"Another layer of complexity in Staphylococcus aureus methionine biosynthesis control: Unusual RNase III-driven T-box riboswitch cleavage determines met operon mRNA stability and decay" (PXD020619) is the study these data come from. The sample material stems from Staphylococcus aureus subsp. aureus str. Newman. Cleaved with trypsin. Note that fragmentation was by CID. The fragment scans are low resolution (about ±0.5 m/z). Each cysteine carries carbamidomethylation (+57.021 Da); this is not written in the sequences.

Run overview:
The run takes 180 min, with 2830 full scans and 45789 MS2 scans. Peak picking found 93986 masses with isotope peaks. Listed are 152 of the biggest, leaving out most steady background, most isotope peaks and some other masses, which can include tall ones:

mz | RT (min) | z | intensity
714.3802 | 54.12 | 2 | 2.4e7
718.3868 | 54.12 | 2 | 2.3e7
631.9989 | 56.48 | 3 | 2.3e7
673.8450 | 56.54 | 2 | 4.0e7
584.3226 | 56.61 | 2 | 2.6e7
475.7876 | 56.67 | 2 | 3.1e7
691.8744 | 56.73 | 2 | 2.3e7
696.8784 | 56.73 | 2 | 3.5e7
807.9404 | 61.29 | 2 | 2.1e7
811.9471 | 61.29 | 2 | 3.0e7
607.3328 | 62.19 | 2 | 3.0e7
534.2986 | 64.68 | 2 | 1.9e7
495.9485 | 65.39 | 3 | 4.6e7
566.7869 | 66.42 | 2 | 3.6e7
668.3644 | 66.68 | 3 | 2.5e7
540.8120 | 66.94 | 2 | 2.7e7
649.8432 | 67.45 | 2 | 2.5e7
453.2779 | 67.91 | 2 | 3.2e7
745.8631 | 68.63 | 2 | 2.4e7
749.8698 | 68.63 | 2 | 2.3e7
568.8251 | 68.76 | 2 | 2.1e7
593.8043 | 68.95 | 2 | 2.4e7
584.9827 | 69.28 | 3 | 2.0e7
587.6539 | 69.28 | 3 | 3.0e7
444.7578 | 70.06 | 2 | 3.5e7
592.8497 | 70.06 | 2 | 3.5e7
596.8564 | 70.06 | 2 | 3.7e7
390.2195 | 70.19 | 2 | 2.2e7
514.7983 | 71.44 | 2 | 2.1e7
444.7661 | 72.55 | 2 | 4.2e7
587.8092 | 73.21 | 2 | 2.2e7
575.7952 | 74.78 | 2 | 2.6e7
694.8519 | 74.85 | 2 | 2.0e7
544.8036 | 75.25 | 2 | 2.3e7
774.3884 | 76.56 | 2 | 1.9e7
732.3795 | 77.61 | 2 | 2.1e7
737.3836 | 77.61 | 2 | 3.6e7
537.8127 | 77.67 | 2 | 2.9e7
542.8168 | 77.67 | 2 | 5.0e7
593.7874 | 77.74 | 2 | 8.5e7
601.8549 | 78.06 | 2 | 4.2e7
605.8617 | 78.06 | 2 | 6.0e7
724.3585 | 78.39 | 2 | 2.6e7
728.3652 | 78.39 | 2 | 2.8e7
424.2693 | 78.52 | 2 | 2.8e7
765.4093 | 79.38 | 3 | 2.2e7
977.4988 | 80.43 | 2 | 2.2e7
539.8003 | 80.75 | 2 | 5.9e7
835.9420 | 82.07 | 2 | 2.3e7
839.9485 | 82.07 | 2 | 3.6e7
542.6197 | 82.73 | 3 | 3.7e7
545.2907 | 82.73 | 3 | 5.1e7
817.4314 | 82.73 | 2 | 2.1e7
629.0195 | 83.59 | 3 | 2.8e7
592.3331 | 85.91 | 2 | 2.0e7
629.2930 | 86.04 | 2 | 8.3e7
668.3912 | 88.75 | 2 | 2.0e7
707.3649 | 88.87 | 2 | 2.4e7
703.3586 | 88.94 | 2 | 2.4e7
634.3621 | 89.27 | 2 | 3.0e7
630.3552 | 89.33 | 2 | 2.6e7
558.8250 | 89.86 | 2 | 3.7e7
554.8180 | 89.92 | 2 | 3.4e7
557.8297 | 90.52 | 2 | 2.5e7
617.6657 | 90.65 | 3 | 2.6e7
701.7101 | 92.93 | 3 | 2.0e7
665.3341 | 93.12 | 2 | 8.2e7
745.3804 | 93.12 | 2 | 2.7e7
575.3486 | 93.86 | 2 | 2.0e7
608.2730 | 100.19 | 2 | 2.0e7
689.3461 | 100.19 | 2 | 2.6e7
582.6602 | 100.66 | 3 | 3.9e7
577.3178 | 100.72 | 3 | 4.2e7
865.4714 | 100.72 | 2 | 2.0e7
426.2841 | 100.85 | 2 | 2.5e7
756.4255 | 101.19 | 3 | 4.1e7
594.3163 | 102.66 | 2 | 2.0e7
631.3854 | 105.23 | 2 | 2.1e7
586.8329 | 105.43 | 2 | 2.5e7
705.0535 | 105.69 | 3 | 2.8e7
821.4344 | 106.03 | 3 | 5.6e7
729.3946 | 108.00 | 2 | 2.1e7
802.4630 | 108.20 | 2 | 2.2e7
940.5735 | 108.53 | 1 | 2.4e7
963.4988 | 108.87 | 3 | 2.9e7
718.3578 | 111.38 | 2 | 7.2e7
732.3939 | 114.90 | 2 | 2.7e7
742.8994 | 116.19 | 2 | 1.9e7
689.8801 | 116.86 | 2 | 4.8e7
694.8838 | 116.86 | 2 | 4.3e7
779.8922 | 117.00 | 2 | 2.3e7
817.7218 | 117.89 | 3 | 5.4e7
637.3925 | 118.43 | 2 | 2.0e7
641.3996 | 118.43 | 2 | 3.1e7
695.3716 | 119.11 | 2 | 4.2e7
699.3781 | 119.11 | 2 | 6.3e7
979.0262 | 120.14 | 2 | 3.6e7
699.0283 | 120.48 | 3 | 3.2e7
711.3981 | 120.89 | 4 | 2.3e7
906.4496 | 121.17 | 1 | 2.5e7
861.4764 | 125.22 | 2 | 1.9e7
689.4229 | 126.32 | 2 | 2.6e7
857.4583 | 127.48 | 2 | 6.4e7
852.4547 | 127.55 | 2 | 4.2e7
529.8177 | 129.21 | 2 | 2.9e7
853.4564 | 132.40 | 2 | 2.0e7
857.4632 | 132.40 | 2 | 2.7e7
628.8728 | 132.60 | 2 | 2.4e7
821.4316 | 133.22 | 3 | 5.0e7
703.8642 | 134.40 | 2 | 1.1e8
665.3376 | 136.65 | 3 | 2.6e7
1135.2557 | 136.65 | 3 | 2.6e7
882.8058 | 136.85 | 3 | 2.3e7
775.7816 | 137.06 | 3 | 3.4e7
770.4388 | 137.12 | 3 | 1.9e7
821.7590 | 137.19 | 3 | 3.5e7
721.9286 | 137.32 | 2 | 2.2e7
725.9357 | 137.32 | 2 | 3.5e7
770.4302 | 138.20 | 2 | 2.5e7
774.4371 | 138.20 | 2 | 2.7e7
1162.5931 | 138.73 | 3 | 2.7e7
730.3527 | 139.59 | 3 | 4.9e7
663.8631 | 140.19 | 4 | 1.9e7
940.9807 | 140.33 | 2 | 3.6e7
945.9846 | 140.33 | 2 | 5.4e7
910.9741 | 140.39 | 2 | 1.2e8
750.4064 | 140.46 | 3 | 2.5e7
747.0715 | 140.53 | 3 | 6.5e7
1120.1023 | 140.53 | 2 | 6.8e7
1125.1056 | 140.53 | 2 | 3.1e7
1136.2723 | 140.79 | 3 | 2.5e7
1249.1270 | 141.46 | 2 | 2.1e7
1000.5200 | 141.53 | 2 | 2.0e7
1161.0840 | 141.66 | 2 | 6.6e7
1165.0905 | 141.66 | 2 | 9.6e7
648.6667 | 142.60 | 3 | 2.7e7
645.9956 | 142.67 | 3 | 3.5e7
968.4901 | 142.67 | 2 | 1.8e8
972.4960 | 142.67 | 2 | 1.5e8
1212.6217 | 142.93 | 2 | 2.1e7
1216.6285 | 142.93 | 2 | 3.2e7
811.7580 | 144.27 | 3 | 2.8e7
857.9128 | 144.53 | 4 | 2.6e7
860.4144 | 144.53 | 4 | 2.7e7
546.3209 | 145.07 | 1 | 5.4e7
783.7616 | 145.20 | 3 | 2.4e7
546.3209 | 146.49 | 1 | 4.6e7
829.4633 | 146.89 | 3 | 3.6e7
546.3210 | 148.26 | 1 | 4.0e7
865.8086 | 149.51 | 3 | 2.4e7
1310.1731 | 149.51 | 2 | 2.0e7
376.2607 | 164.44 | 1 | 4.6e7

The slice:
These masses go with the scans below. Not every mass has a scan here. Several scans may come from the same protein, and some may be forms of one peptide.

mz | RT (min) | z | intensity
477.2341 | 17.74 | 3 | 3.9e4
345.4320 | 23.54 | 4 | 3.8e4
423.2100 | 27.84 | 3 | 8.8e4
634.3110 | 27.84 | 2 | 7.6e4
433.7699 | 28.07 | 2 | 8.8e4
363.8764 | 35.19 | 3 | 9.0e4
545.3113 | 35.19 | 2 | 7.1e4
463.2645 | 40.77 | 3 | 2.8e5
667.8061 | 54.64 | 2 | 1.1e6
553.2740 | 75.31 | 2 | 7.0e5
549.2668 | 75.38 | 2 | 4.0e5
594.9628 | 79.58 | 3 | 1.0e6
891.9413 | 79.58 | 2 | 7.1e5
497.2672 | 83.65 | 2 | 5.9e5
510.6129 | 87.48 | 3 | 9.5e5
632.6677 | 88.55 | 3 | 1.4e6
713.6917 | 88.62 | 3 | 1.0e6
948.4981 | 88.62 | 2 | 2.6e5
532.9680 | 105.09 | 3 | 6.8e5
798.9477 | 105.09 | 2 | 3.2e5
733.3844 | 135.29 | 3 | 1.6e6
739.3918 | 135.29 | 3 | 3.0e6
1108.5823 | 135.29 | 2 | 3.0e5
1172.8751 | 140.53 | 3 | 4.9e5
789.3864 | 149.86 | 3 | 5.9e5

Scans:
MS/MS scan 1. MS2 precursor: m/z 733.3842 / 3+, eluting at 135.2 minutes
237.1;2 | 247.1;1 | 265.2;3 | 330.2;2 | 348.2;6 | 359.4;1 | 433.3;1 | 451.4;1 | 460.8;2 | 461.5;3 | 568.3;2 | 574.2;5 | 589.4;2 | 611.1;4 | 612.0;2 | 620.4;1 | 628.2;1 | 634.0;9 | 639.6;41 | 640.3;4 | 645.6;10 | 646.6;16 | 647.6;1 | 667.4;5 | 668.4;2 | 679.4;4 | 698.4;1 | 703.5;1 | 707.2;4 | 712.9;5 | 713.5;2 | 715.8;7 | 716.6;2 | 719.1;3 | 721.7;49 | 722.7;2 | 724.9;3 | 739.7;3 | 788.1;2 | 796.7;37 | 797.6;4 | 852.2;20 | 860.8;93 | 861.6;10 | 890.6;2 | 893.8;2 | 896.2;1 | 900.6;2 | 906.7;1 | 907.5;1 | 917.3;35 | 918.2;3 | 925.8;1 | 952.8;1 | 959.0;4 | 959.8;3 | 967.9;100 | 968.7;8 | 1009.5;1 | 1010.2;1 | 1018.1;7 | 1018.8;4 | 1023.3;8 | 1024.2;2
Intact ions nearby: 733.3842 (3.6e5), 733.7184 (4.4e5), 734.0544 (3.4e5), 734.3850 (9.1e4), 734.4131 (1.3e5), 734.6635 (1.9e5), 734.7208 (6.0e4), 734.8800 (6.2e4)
Peak identities:
- 237.1: a2
- 265.2: b2
- 348.2: b3-H2O
- 611.1: y10 2+
- 645.6: y16 3+
- 646.6: y11 2+
- 796.7: y13 2+
- 860.8: y14 2+
- 917.3: y15 2+
- 967.9: y16 2+
- 1018.1: y17 2+
Call: YTTIQNWANNVYNLVTKR
How sure: 0.99
Alternatives: none

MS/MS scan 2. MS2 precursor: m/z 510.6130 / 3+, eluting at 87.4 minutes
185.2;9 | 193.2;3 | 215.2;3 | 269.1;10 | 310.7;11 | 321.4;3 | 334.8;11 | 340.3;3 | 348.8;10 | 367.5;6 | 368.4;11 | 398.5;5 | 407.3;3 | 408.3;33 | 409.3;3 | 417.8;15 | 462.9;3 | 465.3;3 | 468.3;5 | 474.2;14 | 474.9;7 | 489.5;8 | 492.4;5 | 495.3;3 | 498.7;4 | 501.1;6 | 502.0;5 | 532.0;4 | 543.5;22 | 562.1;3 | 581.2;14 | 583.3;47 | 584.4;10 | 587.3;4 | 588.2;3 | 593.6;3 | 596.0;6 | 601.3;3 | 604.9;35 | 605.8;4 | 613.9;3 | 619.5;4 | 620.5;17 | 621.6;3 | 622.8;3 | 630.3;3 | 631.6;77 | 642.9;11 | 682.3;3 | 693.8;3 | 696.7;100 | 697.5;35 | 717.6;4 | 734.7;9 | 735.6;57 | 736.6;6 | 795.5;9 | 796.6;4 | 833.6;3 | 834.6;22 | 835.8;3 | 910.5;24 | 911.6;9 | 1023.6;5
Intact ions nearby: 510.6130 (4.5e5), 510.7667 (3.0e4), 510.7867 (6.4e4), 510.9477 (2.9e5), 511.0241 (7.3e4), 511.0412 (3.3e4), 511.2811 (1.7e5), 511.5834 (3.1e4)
Peak identities:
- 185.2: y1
- 269.1: b2
- 310.7: y5 2+ or y8-H2O 3+
- 321.4: y2
- 348.8: b6 2+
- 368.4: y6 2+
- 398.5: b7 2+
- 408.3: y3
- 409.3: y3 M+1
- 417.8: y7 2+
- 468.3: b4
- 474.2: y8 2+
- 532.0: y9 2+
- 562.1: b10 2+
- 583.3: b5
- 584.4: b5 M+1
- 596.0: y10 2+
- 604.9: b11 2+
- 620.5: y5
- 621.6: y5 M+1
- 631.6: y11 2+
- 696.7: y12 2+
- 735.6: y6
- 736.6: y6 M+1
- 795.5: b7
- 796.6: b7 M+1
- 834.6: y7
- 835.8: y7 M+1
- 910.5: b8
- 911.6: b8 M+1
- 1023.6: b9
Call: HMAQDIVDLVSK(+8)R(+10)
How sure: 0.99
Alternatives: none

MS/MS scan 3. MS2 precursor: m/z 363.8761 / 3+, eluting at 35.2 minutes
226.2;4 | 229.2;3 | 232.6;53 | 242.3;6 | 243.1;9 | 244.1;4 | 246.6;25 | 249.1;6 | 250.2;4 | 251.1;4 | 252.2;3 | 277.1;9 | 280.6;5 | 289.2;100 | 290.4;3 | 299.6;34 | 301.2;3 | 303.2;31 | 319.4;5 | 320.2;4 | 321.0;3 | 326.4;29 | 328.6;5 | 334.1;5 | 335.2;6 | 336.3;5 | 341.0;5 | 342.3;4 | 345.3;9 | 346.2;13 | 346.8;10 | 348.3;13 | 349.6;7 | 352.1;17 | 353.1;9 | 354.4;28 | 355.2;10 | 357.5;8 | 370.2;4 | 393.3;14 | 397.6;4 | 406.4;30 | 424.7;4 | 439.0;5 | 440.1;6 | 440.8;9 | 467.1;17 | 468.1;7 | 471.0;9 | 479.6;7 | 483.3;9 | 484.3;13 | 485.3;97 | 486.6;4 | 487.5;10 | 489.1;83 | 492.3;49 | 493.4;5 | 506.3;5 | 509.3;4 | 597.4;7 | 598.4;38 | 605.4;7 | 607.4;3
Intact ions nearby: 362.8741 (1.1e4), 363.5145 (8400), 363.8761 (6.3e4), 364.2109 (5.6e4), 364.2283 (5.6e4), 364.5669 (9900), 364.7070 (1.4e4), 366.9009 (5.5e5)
Peak identities:
- 242.3: y2
- 246.6: b5 2+
- 299.6: y5 2+
- 303.2: b6 2+
- 370.2: y3
- 393.3: b4
- 485.3: y4
- 492.3: b5
- 493.4: b5 M+1
- 598.4: y5
- 605.4: b6
Call: GVHVVIDQSK(+8)
How sure: 0.99
Alternatives: none

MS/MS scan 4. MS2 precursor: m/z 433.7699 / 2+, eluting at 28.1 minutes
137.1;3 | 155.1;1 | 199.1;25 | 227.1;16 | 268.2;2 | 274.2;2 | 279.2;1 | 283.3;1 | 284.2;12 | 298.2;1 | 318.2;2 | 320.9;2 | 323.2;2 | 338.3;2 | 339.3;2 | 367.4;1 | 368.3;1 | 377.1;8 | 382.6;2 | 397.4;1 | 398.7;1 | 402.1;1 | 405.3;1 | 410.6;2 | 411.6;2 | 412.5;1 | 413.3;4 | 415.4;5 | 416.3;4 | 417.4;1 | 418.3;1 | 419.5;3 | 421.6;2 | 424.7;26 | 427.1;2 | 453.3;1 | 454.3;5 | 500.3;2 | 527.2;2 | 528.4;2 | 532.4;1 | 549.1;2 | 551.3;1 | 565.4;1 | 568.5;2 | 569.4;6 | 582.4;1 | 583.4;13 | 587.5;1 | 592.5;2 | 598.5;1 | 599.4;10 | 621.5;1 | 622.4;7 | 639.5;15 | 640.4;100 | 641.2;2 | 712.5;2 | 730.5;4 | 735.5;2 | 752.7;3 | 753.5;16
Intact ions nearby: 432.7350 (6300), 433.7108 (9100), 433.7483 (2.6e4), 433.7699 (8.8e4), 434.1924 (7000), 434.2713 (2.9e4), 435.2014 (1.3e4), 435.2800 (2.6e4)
Peak identities:
- 137.1: y1-H2O
- 199.1: a2
- 227.1: b2
- 318.2: y2
- 413.3: b4
- 424.7: parent-H2O 2+
- 454.3: y3
- 569.4: y4
- 622.4: y5-H2O
- 640.4: y5
- 712.5: b6
- 753.5: y6
Call: ILADK(+8)YK(+8)
How sure: 0.99
Alternatives: none

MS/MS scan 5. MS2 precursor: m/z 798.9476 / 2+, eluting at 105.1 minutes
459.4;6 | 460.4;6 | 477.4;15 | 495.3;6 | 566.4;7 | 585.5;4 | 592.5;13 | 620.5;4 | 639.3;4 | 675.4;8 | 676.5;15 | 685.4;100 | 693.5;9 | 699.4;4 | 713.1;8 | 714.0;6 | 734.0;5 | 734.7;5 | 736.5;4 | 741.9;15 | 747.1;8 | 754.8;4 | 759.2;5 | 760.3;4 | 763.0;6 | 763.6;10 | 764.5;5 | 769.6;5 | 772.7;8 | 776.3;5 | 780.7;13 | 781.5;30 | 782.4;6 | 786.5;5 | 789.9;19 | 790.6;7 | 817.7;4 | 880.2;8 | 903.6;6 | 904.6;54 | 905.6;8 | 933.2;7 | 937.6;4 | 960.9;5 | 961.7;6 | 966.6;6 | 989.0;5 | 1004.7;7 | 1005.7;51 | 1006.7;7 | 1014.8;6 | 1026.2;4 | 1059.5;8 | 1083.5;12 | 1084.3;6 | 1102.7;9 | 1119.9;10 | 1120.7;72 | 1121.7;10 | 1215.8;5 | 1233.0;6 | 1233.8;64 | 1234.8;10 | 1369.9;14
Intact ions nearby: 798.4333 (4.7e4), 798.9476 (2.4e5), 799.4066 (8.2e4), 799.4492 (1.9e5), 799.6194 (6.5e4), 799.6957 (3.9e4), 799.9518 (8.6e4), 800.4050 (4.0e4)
Peak identities:
- 459.4: b4-H2O
- 477.4: b4
- 495.3: y3
- 566.4: y4
- 592.5: b5
- 676.5: y5-H2O or b6-NH3
- 685.4: y11 2+
- 693.5: b6
- 741.9: y12 2+
- 772.7: b7-H2O
- 789.9: parent-H2O 2+
- 903.6: b8
- 904.6: y7
- 905.6: y7 M+1
- 1005.7: y8
- 1006.7: y8 M+1
- 1014.8: b9-NH3
- 1102.7: b10
- 1120.7: y9
- 1121.7: y9 M+1
- 1215.8: y10-H2O
- 1233.8: y10
- 1234.8: y10 M+1
- 1369.9: y11
Call: NIK(+8)LDTPLQAYFR(+10)
How sure: 0.99
Alternatives: none

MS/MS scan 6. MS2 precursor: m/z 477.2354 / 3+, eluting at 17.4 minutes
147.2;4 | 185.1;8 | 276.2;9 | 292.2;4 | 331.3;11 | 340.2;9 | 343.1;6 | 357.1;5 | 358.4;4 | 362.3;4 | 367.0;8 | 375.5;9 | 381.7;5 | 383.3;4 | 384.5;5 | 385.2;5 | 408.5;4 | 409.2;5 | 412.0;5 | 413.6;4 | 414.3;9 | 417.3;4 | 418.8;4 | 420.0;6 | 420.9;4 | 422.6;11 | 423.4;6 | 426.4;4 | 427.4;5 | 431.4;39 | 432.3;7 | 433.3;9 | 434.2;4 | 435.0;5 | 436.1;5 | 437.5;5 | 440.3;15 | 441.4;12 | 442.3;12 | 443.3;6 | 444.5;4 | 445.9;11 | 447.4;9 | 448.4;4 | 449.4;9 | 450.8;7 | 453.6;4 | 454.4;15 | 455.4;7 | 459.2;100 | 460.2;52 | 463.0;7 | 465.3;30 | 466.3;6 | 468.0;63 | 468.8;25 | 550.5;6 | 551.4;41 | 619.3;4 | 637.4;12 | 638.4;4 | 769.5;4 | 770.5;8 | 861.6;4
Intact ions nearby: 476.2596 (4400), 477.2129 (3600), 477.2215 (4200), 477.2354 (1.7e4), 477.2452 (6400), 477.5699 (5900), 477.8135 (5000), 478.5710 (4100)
Peak identities:
- 276.2: y5 2+
- 331.3: y6-H2O 2+
- 340.2: y6 2+
- 383.3: y3
- 431.4: b8-H2O 2+
- 440.3: b8 2+
- 449.4: b4-NH3
- 454.4: y4
- 551.4: y5
- 637.4: b6
- 638.4: b6 M+1
Call: EAQHGNNQPAVK(+8)E
How sure: 0.98
Alternatives: none

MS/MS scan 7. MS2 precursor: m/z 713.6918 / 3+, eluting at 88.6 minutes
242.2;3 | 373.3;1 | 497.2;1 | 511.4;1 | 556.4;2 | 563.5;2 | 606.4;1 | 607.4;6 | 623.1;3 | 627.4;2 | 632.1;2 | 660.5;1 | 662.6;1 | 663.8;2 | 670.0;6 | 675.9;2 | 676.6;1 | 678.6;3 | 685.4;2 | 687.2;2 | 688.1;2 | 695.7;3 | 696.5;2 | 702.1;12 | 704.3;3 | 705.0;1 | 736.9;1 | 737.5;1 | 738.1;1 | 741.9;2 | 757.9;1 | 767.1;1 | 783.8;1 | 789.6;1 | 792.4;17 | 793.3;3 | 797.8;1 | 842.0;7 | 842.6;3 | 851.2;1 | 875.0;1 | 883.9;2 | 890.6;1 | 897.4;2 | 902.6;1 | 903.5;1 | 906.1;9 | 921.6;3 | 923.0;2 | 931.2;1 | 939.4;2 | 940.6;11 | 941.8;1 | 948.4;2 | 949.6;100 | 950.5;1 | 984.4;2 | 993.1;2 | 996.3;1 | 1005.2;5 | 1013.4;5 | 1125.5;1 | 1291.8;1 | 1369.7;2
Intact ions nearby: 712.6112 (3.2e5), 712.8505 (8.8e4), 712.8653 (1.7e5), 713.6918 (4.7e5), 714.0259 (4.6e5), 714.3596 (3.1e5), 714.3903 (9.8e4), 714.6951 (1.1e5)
Peak identities:
- 242.2: b2
- 563.5: y10 2+
- 607.4: y5
- 678.6: y6
- 685.4: y12 2+
- 792.4: y7 or y14 2+
- 842.0: y15 2+
- 883.9: b16 2+
- 906.1: y16 2+
- 921.6: y8
- 940.6: y17-H2O 2+
- 949.6: y17 2+
- 1369.7: y12
Call: IQSQVTIEDGFENAPHAFK(+8)
How sure: 0.99
Alternatives: none

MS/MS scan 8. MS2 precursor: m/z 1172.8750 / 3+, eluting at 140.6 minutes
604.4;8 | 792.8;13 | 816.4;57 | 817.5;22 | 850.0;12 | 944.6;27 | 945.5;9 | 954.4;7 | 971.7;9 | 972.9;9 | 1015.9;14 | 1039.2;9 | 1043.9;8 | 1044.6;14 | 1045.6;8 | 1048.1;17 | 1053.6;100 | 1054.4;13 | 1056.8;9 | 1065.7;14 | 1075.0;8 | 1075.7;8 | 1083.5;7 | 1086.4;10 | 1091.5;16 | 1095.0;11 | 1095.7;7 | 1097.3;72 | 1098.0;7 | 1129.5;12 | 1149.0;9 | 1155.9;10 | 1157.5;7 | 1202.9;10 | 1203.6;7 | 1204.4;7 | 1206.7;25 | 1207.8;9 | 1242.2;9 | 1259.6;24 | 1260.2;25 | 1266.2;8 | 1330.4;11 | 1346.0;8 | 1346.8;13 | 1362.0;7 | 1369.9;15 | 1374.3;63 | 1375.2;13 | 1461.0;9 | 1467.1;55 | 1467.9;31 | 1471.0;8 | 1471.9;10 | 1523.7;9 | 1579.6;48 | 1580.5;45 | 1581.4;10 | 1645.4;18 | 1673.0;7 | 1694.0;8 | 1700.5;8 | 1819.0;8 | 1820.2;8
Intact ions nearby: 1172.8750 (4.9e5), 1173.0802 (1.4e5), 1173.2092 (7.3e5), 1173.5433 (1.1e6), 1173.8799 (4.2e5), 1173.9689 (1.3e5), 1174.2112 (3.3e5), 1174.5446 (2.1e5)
Peak identities:
- 792.8: y13 2+
- 816.4: y7
- 817.5: y7 M+1
- 850.0: y14 2+
- 944.6: y8
- 945.5: y8 M+1
- 1043.9: y9
- 1053.6: y27 3+
- 1065.7: b19-H2O 2+
- 1095.0: y18 2+
- 1095.7: b10-H2O
- 1097.3: y28 3+
- 1129.5: y29 3+
- 1202.9: y20 2+
- 1206.7: y10
- 1207.8: y10 M+1
- 1259.6: y21 2+
- 1369.9: y11
- 1467.1: y25 2+
- 1471.0: y12
- 1579.6: y27 2+
- 1819.0: b16
Call: MPMPQWGGDLSELNFDDITYYVKPSEQAER
How sure: 0.90
Alternatives: none

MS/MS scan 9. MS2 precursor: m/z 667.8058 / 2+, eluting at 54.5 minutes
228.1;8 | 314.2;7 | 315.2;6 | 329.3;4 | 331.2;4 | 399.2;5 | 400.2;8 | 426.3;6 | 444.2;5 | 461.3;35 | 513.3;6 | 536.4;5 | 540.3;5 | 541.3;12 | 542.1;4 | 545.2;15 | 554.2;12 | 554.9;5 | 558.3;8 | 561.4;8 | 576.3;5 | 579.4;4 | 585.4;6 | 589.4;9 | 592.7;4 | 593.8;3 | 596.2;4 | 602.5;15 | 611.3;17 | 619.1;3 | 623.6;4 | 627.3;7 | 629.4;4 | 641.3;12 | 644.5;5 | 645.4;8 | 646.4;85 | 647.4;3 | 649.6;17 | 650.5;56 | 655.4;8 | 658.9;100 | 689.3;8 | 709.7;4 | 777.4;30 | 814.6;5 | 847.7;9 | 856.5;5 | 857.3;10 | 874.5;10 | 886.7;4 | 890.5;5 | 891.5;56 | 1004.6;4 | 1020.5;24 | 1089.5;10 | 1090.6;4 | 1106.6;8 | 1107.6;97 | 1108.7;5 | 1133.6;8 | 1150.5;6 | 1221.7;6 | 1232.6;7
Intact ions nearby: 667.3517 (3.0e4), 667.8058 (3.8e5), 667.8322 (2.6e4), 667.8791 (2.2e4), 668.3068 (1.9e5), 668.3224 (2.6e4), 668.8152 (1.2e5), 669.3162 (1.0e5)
Peak identities:
- 228.1: b2
- 314.2: y2
- 426.3: b4-H2O
- 461.3: y3
- 540.3: b5-H2O
- 541.3: b5-NH3
- 542.1: b5-NH3 M+1
- 545.2: y9-H2O 2+
- 554.2: y9 2+
- 558.3: b5
- 589.4: y4
- 602.5: y10-H2O 2+
- 611.3: y10 2+
- 629.4: y5-NH3
- 646.4: y5
- 647.4: y5 M+1
- 658.9: parent-H2O 2+
- 689.3: b6
- 777.4: y6
- 856.5: b8-H2O
- 857.3: b8-NH3
- 874.5: b8
- 891.5: y7
- 1020.5: y8
- 1089.5: y9-H2O
- 1107.6: y9
- 1108.7: y9 M+1
- 1133.6: b10-NH3
- 1150.5: b10
- 1221.7: y10
Call: INSENMGQFER(+10)
How sure: 0.99
Alternatives: none

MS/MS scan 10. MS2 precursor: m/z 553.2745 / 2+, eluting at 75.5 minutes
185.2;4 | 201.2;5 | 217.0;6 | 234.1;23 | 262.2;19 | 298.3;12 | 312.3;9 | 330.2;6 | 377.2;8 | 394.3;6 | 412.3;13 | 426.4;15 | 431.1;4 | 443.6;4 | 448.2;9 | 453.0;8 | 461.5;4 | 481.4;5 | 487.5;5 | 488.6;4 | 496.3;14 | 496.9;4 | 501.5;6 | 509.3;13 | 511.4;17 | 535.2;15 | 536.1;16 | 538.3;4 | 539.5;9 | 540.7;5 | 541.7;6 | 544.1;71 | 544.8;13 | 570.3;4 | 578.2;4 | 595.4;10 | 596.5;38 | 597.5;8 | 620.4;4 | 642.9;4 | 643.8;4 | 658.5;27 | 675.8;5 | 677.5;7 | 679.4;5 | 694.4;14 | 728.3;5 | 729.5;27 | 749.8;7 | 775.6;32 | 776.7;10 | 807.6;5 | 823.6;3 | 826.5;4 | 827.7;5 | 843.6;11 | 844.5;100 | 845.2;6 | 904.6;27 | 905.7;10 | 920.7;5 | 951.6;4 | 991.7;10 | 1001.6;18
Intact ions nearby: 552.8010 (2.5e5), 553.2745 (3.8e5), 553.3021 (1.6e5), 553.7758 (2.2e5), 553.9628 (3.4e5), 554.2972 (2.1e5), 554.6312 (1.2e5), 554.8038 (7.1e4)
Peak identities:
- 234.1: a2
- 262.2: b2
- 377.2: b3
- 394.3: y3-H2O
- 412.3: y3
- 448.2: b4
- 496.3: y8 2+
- 511.4: y4
- 544.1: parent-H2O 2+
- 595.4: b5
- 658.5: y5
- 677.5: b6-NH3
- 694.4: b6
- 729.5: y6
- 823.6: b7
- 826.5: y7-H2O
- 844.5: y7
- 951.6: b8
- 991.7: y8
Call: NFDAFVEQK(+8)
How sure: 0.99
Alternatives: none

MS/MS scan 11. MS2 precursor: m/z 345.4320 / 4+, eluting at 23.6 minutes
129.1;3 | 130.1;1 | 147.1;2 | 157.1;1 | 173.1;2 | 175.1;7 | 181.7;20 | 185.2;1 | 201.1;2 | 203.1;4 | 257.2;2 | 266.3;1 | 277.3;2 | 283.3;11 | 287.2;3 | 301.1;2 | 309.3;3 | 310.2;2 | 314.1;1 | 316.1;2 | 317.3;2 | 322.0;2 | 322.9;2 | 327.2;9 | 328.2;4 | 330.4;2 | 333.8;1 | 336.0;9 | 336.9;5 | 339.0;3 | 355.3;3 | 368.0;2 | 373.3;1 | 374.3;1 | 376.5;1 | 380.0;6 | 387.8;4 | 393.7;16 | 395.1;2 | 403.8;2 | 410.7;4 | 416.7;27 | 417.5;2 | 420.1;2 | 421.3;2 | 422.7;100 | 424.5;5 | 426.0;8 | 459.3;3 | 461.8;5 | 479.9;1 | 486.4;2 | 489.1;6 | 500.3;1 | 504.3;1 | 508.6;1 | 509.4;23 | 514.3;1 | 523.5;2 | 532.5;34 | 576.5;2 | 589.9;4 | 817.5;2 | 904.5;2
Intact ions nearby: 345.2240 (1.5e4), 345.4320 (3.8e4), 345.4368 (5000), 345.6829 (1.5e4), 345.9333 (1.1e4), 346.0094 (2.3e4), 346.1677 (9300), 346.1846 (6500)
Peak identities:
- 173.1: a2
- 181.7: y3 2+
- 201.1: b2
- 257.2: y2-H2O
- 283.3: y7 3+
- 393.7: y10 3+
- 416.7: y11-H2O 3+
- 422.7: y11 3+
- 424.5: y7 2+
- 459.3: y4-H2O
- 489.1: y8 2+
- 509.4: b9 2+
- 532.5: y9 2+
- 589.9: y10 2+
Call: ISDSEIKEDSKK
How sure: 0.99
Alternatives: none

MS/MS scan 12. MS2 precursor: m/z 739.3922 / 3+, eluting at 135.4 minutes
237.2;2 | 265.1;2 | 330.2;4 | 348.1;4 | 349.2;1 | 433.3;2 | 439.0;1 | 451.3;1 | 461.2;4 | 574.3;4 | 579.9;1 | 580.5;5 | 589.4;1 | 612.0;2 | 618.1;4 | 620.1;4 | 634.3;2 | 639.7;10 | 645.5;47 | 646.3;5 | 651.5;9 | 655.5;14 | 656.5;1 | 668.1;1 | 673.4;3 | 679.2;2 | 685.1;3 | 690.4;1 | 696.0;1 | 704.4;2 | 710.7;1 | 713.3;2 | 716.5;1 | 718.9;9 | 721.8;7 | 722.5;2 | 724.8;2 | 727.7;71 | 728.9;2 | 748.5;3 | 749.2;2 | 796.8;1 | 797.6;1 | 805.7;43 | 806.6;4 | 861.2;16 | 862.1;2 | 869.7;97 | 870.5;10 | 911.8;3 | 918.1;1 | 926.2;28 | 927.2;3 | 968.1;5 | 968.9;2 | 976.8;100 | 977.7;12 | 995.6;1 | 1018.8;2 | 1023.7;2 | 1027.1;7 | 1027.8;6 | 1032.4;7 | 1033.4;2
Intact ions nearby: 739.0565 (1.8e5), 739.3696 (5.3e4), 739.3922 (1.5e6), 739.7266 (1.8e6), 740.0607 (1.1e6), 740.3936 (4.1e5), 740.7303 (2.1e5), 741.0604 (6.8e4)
Relative to scan 1, the neutral mass is about 18.02 Da heavier. The peaks in common include scan 1's b2. Shifted by that mass, divided by the ion's charge: that scan's y10 2+ to 620.1, y11 2+ to 655.5, y13 2+ to 805.7, y14 2+ to 869.7, y15 2+ to 926.2.
Peak identities:
- 237.2: a2
- 265.1: b2
- 348.1: b3-H2O
- 461.2: b4-H2O
- 620.1: y10 2+
- 651.5: y16 3+
- 655.5: y11 2+
- 685.1: y17 3+
- 704.4: b6-NH3
- 805.7: y13 2+
- 869.7: y14 2+
- 926.2: y15 2+
- 976.8: y16 2+
- 1027.1: y17 2+
Call: YTTIQNWANNVYNLVTK(+8)R(+10)
How sure: 0.99
Alternatives: none

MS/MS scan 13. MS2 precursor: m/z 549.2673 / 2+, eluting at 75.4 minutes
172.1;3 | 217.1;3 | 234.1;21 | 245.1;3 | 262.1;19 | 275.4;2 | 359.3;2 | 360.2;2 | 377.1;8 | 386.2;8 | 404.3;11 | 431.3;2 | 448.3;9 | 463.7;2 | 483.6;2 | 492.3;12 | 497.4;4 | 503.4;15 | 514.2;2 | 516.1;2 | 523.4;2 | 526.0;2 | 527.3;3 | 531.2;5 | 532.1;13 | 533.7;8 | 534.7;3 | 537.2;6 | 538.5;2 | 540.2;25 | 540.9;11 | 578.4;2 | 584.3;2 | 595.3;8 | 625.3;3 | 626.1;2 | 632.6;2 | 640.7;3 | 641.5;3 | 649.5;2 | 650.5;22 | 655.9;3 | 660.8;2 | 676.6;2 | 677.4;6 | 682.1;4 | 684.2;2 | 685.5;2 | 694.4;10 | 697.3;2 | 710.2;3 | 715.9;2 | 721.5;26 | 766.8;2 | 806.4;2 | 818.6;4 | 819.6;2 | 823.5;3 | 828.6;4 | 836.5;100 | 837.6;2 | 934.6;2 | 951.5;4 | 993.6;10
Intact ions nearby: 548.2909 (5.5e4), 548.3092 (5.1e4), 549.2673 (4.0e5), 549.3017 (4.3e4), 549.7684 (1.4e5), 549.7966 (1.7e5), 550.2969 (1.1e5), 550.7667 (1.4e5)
Compared with scan 10, this peptide measures about 8.01 Da lighter. Shared peaks include scan 10's b2, b3, b4, b5, b6, b7 and b8. Shifted by that mass: that scan's y3 to 404.3, y4 to 503.4, y5 to 650.5, y6 to 721.5, y7 to 836.5.
Peak identities:
- 234.1: a2
- 245.1: b2-NH3
- 262.1: b2
- 275.4: y2
- 359.3: b3-H2O
- 377.1: b3
- 386.2: y3-H2O
- 404.3: y3
- 448.3: b4
- 492.3: y8 2+
- 503.4: y4
- 540.2: parent-H2O 2+
- 578.4: b5-NH3
- 595.3: b5
- 650.5: y5
- 677.4: b6-NH3
- 694.4: b6
- 721.5: y6
- 806.4: b7-NH3
- 818.6: y7-H2O
- 819.6: y7-H2O M+1
- 823.5: b7
- 836.5: y7
- 837.6: y7 M+1
- 951.5: b8
Call: NFDAFVEQK
How sure: 0.99
Alternatives: none

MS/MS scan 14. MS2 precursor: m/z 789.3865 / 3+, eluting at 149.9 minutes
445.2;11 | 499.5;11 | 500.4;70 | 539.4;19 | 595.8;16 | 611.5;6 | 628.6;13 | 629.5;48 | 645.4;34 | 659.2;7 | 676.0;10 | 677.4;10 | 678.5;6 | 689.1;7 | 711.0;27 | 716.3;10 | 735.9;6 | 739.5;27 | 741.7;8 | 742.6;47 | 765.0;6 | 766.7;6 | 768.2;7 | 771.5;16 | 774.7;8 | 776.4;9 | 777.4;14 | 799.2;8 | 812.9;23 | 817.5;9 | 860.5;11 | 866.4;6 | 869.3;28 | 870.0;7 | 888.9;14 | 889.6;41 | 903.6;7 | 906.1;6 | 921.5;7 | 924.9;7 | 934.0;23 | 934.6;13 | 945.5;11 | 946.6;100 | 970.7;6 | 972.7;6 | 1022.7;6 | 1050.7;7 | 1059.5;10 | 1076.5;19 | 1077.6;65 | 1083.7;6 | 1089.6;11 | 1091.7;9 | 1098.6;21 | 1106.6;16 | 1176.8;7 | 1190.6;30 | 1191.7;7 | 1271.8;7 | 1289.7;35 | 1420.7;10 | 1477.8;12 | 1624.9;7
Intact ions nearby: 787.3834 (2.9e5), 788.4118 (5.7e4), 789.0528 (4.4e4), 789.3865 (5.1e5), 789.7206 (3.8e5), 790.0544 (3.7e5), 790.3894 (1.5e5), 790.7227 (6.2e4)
Peak identities:
- 500.4: y4
- 539.4: b10 2+ or y9 2+
- 595.8: b11 2+
- 611.5: y5-H2O
- 629.5: y5
- 645.4: b6 or b12 2+
- 711.0: y12 2+ or b13 2+
- 716.3: b7
- 739.5: b14 2+
- 742.6: y6
- 766.7: y13-H2O 2+
- 812.9: b15 2+
- 817.5: b8
- 860.5: b16-H2O 2+
- 869.3: b16 2+
- 889.6: y7
- 934.0: b17 2+
- 946.6: y8
- 1077.6: b10
- 1089.6: y19-H2O 2+
- 1098.6: y19 2+
- 1106.6: b20 2+
- 1176.8: y10
- 1190.6: b11
- 1191.7: b11 M+1
- 1289.7: b12
- 1420.7: b13
- 1477.8: b14
- 1624.9: b15
Call: GISEEEATEMIVMGFIEPFTK(+8)
How sure: 0.99
Alternatives: none

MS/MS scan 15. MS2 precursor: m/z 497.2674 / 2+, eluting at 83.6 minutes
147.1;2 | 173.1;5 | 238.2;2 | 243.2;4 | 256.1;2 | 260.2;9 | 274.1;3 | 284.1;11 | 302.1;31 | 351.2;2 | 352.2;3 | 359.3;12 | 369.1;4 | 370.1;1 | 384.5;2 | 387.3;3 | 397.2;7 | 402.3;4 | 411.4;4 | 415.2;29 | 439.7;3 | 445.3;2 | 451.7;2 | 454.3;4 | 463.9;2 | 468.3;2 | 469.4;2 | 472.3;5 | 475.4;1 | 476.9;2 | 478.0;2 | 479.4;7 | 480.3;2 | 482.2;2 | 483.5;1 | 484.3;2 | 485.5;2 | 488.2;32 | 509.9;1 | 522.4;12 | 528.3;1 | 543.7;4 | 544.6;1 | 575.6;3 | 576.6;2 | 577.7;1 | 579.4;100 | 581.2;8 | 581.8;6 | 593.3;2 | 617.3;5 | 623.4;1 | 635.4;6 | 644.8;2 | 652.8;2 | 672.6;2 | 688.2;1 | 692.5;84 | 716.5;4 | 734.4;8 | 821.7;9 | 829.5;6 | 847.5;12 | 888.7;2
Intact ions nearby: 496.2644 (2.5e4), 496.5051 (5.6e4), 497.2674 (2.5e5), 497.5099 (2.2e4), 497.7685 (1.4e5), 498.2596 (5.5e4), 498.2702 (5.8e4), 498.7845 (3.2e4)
Peak identities:
- 147.1: y1
- 173.1: b2
- 243.2: y2-NH3
- 260.2: y2
- 274.1: a3
- 284.1: b3-H2O
- 302.1: b3
- 359.3: y3
- 387.3: a4
- 397.2: b4-H2O
- 411.4: y7 2+
- 415.2: b4
- 439.7: y8 2+
- 454.3: b5-H2O
- 472.3: b5
- 488.2: parent-H2O 2+
- 522.4: y4
- 579.4: y5
- 617.3: b6-H2O
- 635.4: b6
- 692.5: y6
- 716.5: b7-H2O
- 734.4: b7
- 821.7: y7
- 829.5: b8-H2O
- 847.5: b8
Call: DGELGYVLK
How sure: 0.99
Alternatives: none

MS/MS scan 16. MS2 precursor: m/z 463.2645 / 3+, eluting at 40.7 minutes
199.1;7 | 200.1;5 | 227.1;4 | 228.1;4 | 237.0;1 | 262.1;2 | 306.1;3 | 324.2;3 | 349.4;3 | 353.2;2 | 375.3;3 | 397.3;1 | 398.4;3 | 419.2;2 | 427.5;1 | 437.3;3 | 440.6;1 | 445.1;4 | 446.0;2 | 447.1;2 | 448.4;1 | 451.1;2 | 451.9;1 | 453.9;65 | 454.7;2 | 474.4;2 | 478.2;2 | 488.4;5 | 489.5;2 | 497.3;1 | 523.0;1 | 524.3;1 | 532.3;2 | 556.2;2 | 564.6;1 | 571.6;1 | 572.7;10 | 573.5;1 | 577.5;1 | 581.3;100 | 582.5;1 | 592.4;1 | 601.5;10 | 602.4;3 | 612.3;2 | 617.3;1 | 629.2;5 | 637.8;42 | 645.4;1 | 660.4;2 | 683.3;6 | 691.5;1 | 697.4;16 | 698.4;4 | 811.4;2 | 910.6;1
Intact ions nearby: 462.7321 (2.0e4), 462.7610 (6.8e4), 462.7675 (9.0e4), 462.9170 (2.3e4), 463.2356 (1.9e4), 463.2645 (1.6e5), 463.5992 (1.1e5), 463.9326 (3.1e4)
Peak identities:
- 199.1: a2
- 227.1: b2
- 324.2: b3-NH3
- 437.3: b8-H2O 2+
- 478.2: b4
- 572.7: y10-H2O 2+ or y10-NH3 2+
- 581.3: y10 2+
- 637.8: y11 2+
- 683.3: y6
- 811.4: y7
Call: IINHVQADQITK(+8)
How sure: 0.99
Alternatives: none

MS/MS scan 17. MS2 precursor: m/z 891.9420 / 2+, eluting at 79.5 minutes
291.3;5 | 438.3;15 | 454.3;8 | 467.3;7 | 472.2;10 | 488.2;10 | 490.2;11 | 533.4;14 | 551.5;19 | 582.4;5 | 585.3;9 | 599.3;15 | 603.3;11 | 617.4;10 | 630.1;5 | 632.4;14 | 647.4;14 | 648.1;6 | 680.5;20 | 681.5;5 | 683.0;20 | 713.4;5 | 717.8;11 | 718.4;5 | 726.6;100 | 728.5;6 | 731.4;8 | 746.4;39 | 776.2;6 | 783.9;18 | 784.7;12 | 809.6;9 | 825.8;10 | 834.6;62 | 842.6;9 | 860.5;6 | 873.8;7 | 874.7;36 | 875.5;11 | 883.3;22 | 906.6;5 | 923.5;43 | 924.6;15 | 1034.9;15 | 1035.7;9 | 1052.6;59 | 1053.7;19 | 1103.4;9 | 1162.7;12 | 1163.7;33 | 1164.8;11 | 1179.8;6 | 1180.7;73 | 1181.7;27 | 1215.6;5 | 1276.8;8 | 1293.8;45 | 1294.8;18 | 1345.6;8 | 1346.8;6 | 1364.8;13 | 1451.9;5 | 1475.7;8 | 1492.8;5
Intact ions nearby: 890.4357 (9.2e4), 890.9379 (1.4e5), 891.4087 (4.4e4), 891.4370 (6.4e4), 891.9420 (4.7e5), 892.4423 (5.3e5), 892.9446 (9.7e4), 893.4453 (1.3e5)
Peak identities:
- 291.3: y2
- 438.3: y3
- 472.2: b5-H2O
- 490.2: b5
- 533.4: y4-H2O
- 551.5: y4
- 585.3: b6-H2O
- 603.3: b6
- 647.4: y10 2+
- 680.5: y5
- 681.5: y5 M+1
- 683.0: y11 2+
- 713.4: b7-H2O
- 726.6: y12 2+
- 731.4: b7
- 783.9: y13 2+
- 809.6: y6
- 834.6: y14 2+
- 860.5: b8
- 883.3: parent-H2O 2+
- 906.6: y7-NH3
- 923.5: y7
- 924.6: y7 M+1
- 1052.6: y8
- 1053.7: y8 M+1
- 1103.4: b10
- 1162.7: y9-H2O
- 1163.7: y9-NH3
- 1164.8: y9-NH3 M+1
- 1180.7: y9
- 1181.7: y9 M+1
- 1215.6: b11-NH3
- 1293.8: y10
- 1294.8: y10 M+1
- 1345.6: b12
- 1364.8: y11
- 1451.9: y12
- 1475.7: b13-NH3
- 1492.8: b13
Call: DTDSALQENEELFK(+8)K(+8)
How sure: 0.99
Alternatives: none

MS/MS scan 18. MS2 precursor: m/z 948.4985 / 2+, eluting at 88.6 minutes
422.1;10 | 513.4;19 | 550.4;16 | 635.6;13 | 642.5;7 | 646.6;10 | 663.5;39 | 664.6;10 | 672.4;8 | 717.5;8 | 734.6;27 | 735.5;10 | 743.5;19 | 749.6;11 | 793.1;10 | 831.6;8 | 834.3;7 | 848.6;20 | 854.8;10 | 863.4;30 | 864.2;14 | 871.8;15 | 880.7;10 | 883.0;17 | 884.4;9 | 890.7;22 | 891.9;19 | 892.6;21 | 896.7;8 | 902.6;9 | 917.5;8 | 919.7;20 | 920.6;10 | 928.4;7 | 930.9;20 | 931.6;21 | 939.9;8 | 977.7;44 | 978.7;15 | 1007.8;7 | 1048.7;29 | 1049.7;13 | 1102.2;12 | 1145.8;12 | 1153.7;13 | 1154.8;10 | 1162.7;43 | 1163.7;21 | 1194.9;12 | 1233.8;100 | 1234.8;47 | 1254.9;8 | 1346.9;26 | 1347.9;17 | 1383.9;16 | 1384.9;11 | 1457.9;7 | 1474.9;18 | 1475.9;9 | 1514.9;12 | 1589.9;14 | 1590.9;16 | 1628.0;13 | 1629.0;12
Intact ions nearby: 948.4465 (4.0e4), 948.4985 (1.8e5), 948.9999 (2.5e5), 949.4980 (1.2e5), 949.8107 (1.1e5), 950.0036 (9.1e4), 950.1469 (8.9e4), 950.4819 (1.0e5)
Peak identities:
- 513.4: y4
- 550.4: b5
- 635.6: a6
- 642.5: y5
- 646.6: b6-NH3
- 663.5: b6
- 664.6: b6 M+1
- 717.5: b7-NH3
- 734.6: b7
- 735.5: b7 M+1
- 743.5: y6
- 831.6: b8-NH3
- 848.6: b8
- 871.8: b16 2+
- 890.7: y7
- 902.6: b9-NH3
- 919.7: b9
- 920.6: b9 M+1
- 939.9: parent-H2O 2+
- 977.7: y8
- 978.7: y8 M+1
- 1048.7: y9
- 1049.7: y9 M+1
- 1153.7: b11
- 1154.8: b11 M+1
- 1162.7: y10
- 1163.7: y10 M+1
- 1233.8: y11
- 1234.8: y11 M+1
- 1254.9: b12
- 1346.9: y12
- 1347.9: y12 M+1
- 1383.9: b13
- 1384.9: b13 M+1
- 1457.9: y13-NH3
- 1474.9: y13
- 1475.9: y13 M+1
- 1514.9: b14
- 1589.9: y14
- 1590.9: y14 M+1
- 1628.0: b15
- 1629.0: b15 M+1
Call: IGK(+8)DQIANASFTEMLNK(+8)
How sure: 0.99
Alternatives: none

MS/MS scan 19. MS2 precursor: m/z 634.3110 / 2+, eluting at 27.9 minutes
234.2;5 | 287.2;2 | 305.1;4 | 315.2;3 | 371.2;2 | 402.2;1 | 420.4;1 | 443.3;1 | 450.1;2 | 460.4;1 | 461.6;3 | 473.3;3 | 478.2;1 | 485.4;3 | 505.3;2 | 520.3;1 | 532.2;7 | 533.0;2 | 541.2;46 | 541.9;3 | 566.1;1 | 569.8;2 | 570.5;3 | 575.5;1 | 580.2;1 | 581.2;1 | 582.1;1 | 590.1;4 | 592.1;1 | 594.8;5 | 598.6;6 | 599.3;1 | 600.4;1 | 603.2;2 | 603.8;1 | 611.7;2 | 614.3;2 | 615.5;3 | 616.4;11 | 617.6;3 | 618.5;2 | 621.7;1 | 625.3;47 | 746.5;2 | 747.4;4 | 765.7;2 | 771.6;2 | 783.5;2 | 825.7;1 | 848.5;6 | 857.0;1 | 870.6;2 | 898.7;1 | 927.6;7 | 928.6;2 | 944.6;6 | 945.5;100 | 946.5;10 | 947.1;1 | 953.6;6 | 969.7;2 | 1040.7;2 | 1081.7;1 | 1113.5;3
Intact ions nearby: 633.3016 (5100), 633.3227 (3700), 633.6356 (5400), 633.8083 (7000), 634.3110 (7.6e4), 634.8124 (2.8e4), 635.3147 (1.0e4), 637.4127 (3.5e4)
Peak identities:
- 305.1: b3-H2O
- 371.2: y3
- 473.3: y8 2+
- 485.4: y4
- 541.2: y9 2+
- 614.3: y5-H2O
- 625.3: parent-H2O 2+
- 747.4: y6
- 848.5: y7
- 927.6: y8-H2O
- 945.5: y8
- 946.5: y8 M+1
- 1113.5: b10
Call: ADK(+8)PTDFNSEK(+8)
How sure: 0.99
Alternatives: none

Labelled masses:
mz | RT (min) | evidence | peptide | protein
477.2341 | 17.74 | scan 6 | EAQHGNNQPAVK(+8)E | glpD
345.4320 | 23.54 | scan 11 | ISDSEIKEDSKK | prsA
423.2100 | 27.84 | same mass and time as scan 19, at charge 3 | ADK(+8)PTDFNSEK(+8) | prsA
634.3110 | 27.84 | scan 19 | ADK(+8)PTDFNSEK(+8) | prsA
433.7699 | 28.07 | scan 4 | ILADK(+8)YK(+8) | prsA
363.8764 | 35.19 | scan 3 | GVHVVIDQSK(+8) | glpD
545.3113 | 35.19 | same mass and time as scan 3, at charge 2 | GVHVVIDQSK(+8) | glpD
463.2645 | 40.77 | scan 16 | IINHVQADQITK(+8) | Uncharacterized protein (A0A0H3KI57)
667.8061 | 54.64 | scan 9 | INSENMGQFER(+10) | SAV0846
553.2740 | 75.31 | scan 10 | NFDAFVEQK(+8) | glpD
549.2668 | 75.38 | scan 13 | NFDAFVEQK | glpD
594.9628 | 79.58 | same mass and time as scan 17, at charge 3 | DTDSALQENEELFK(+8)K(+8) | SAV0846
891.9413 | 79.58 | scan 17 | DTDSALQENEELFK(+8)K(+8) | SAV0846
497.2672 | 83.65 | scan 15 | DGELGYVLK | prsA
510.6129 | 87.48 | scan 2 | HMAQDIVDLVSK(+8)R(+10) | glpD
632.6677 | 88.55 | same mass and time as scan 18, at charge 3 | IGK(+8)DQIANASFTEMLNK(+8) | prsA
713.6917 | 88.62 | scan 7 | IQSQVTIEDGFENAPHAFK(+8) | Uncharacterized protein (A0A0H3KI57)
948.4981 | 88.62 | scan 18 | IGK(+8)DQIANASFTEMLNK(+8) | prsA
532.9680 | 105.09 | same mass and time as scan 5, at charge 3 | NIK(+8)LDTPLQAYFR(+10) | SAV0846
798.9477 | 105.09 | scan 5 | NIK(+8)LDTPLQAYFR(+10) | SAV0846
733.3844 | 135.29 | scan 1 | YTTIQNWANNVYNLVTKR | SAV0846
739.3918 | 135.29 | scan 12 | YTTIQNWANNVYNLVTK(+8)R(+10) | SAV0846
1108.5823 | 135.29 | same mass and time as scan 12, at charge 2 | YTTIQNWANNVYNLVTK(+8)R(+10) | SAV0846
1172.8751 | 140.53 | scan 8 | MPMPQWGGDLSELNFDDITYYVKPSEQAER | SAV0846
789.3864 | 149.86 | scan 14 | GISEEEATEMIVMGFIEPFTK(+8) | SAV0846

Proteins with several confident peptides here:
- Scans 1, 5, 8, 9, 12, 14 and 17: 6 peptides of Iron-sulfur cluster assembly SufBD family protein SAV0846 (SAV0846, Q99VF9). These scans cover residues 61-90, 145-159, 191-214, 258-275 and 422-442 of its 465 residues.
- Scans 2, 3, 6, 10 and 13: 4 peptides of Aerobic glycerol-3-phosphate dehydrogenase (glpD, Q99UH2). These scans cover residues 254-263, 381-393, 422-430 and 545-557 of its 557 residues.
- Scans 4, 11, 15, 18 and 19: 5 peptides of Foldase protein PrsA (prsA, A6QI23). These scans cover residues 50-73, 132-143, 201-209 and 243-253 of its 320 residues.
- Scans 7 and 16: 2 peptides of Uncharacterized protein (NWMN_2091, A0A0H3KI57). These scans cover residues 99-110 and 298-316 of its 333 residues.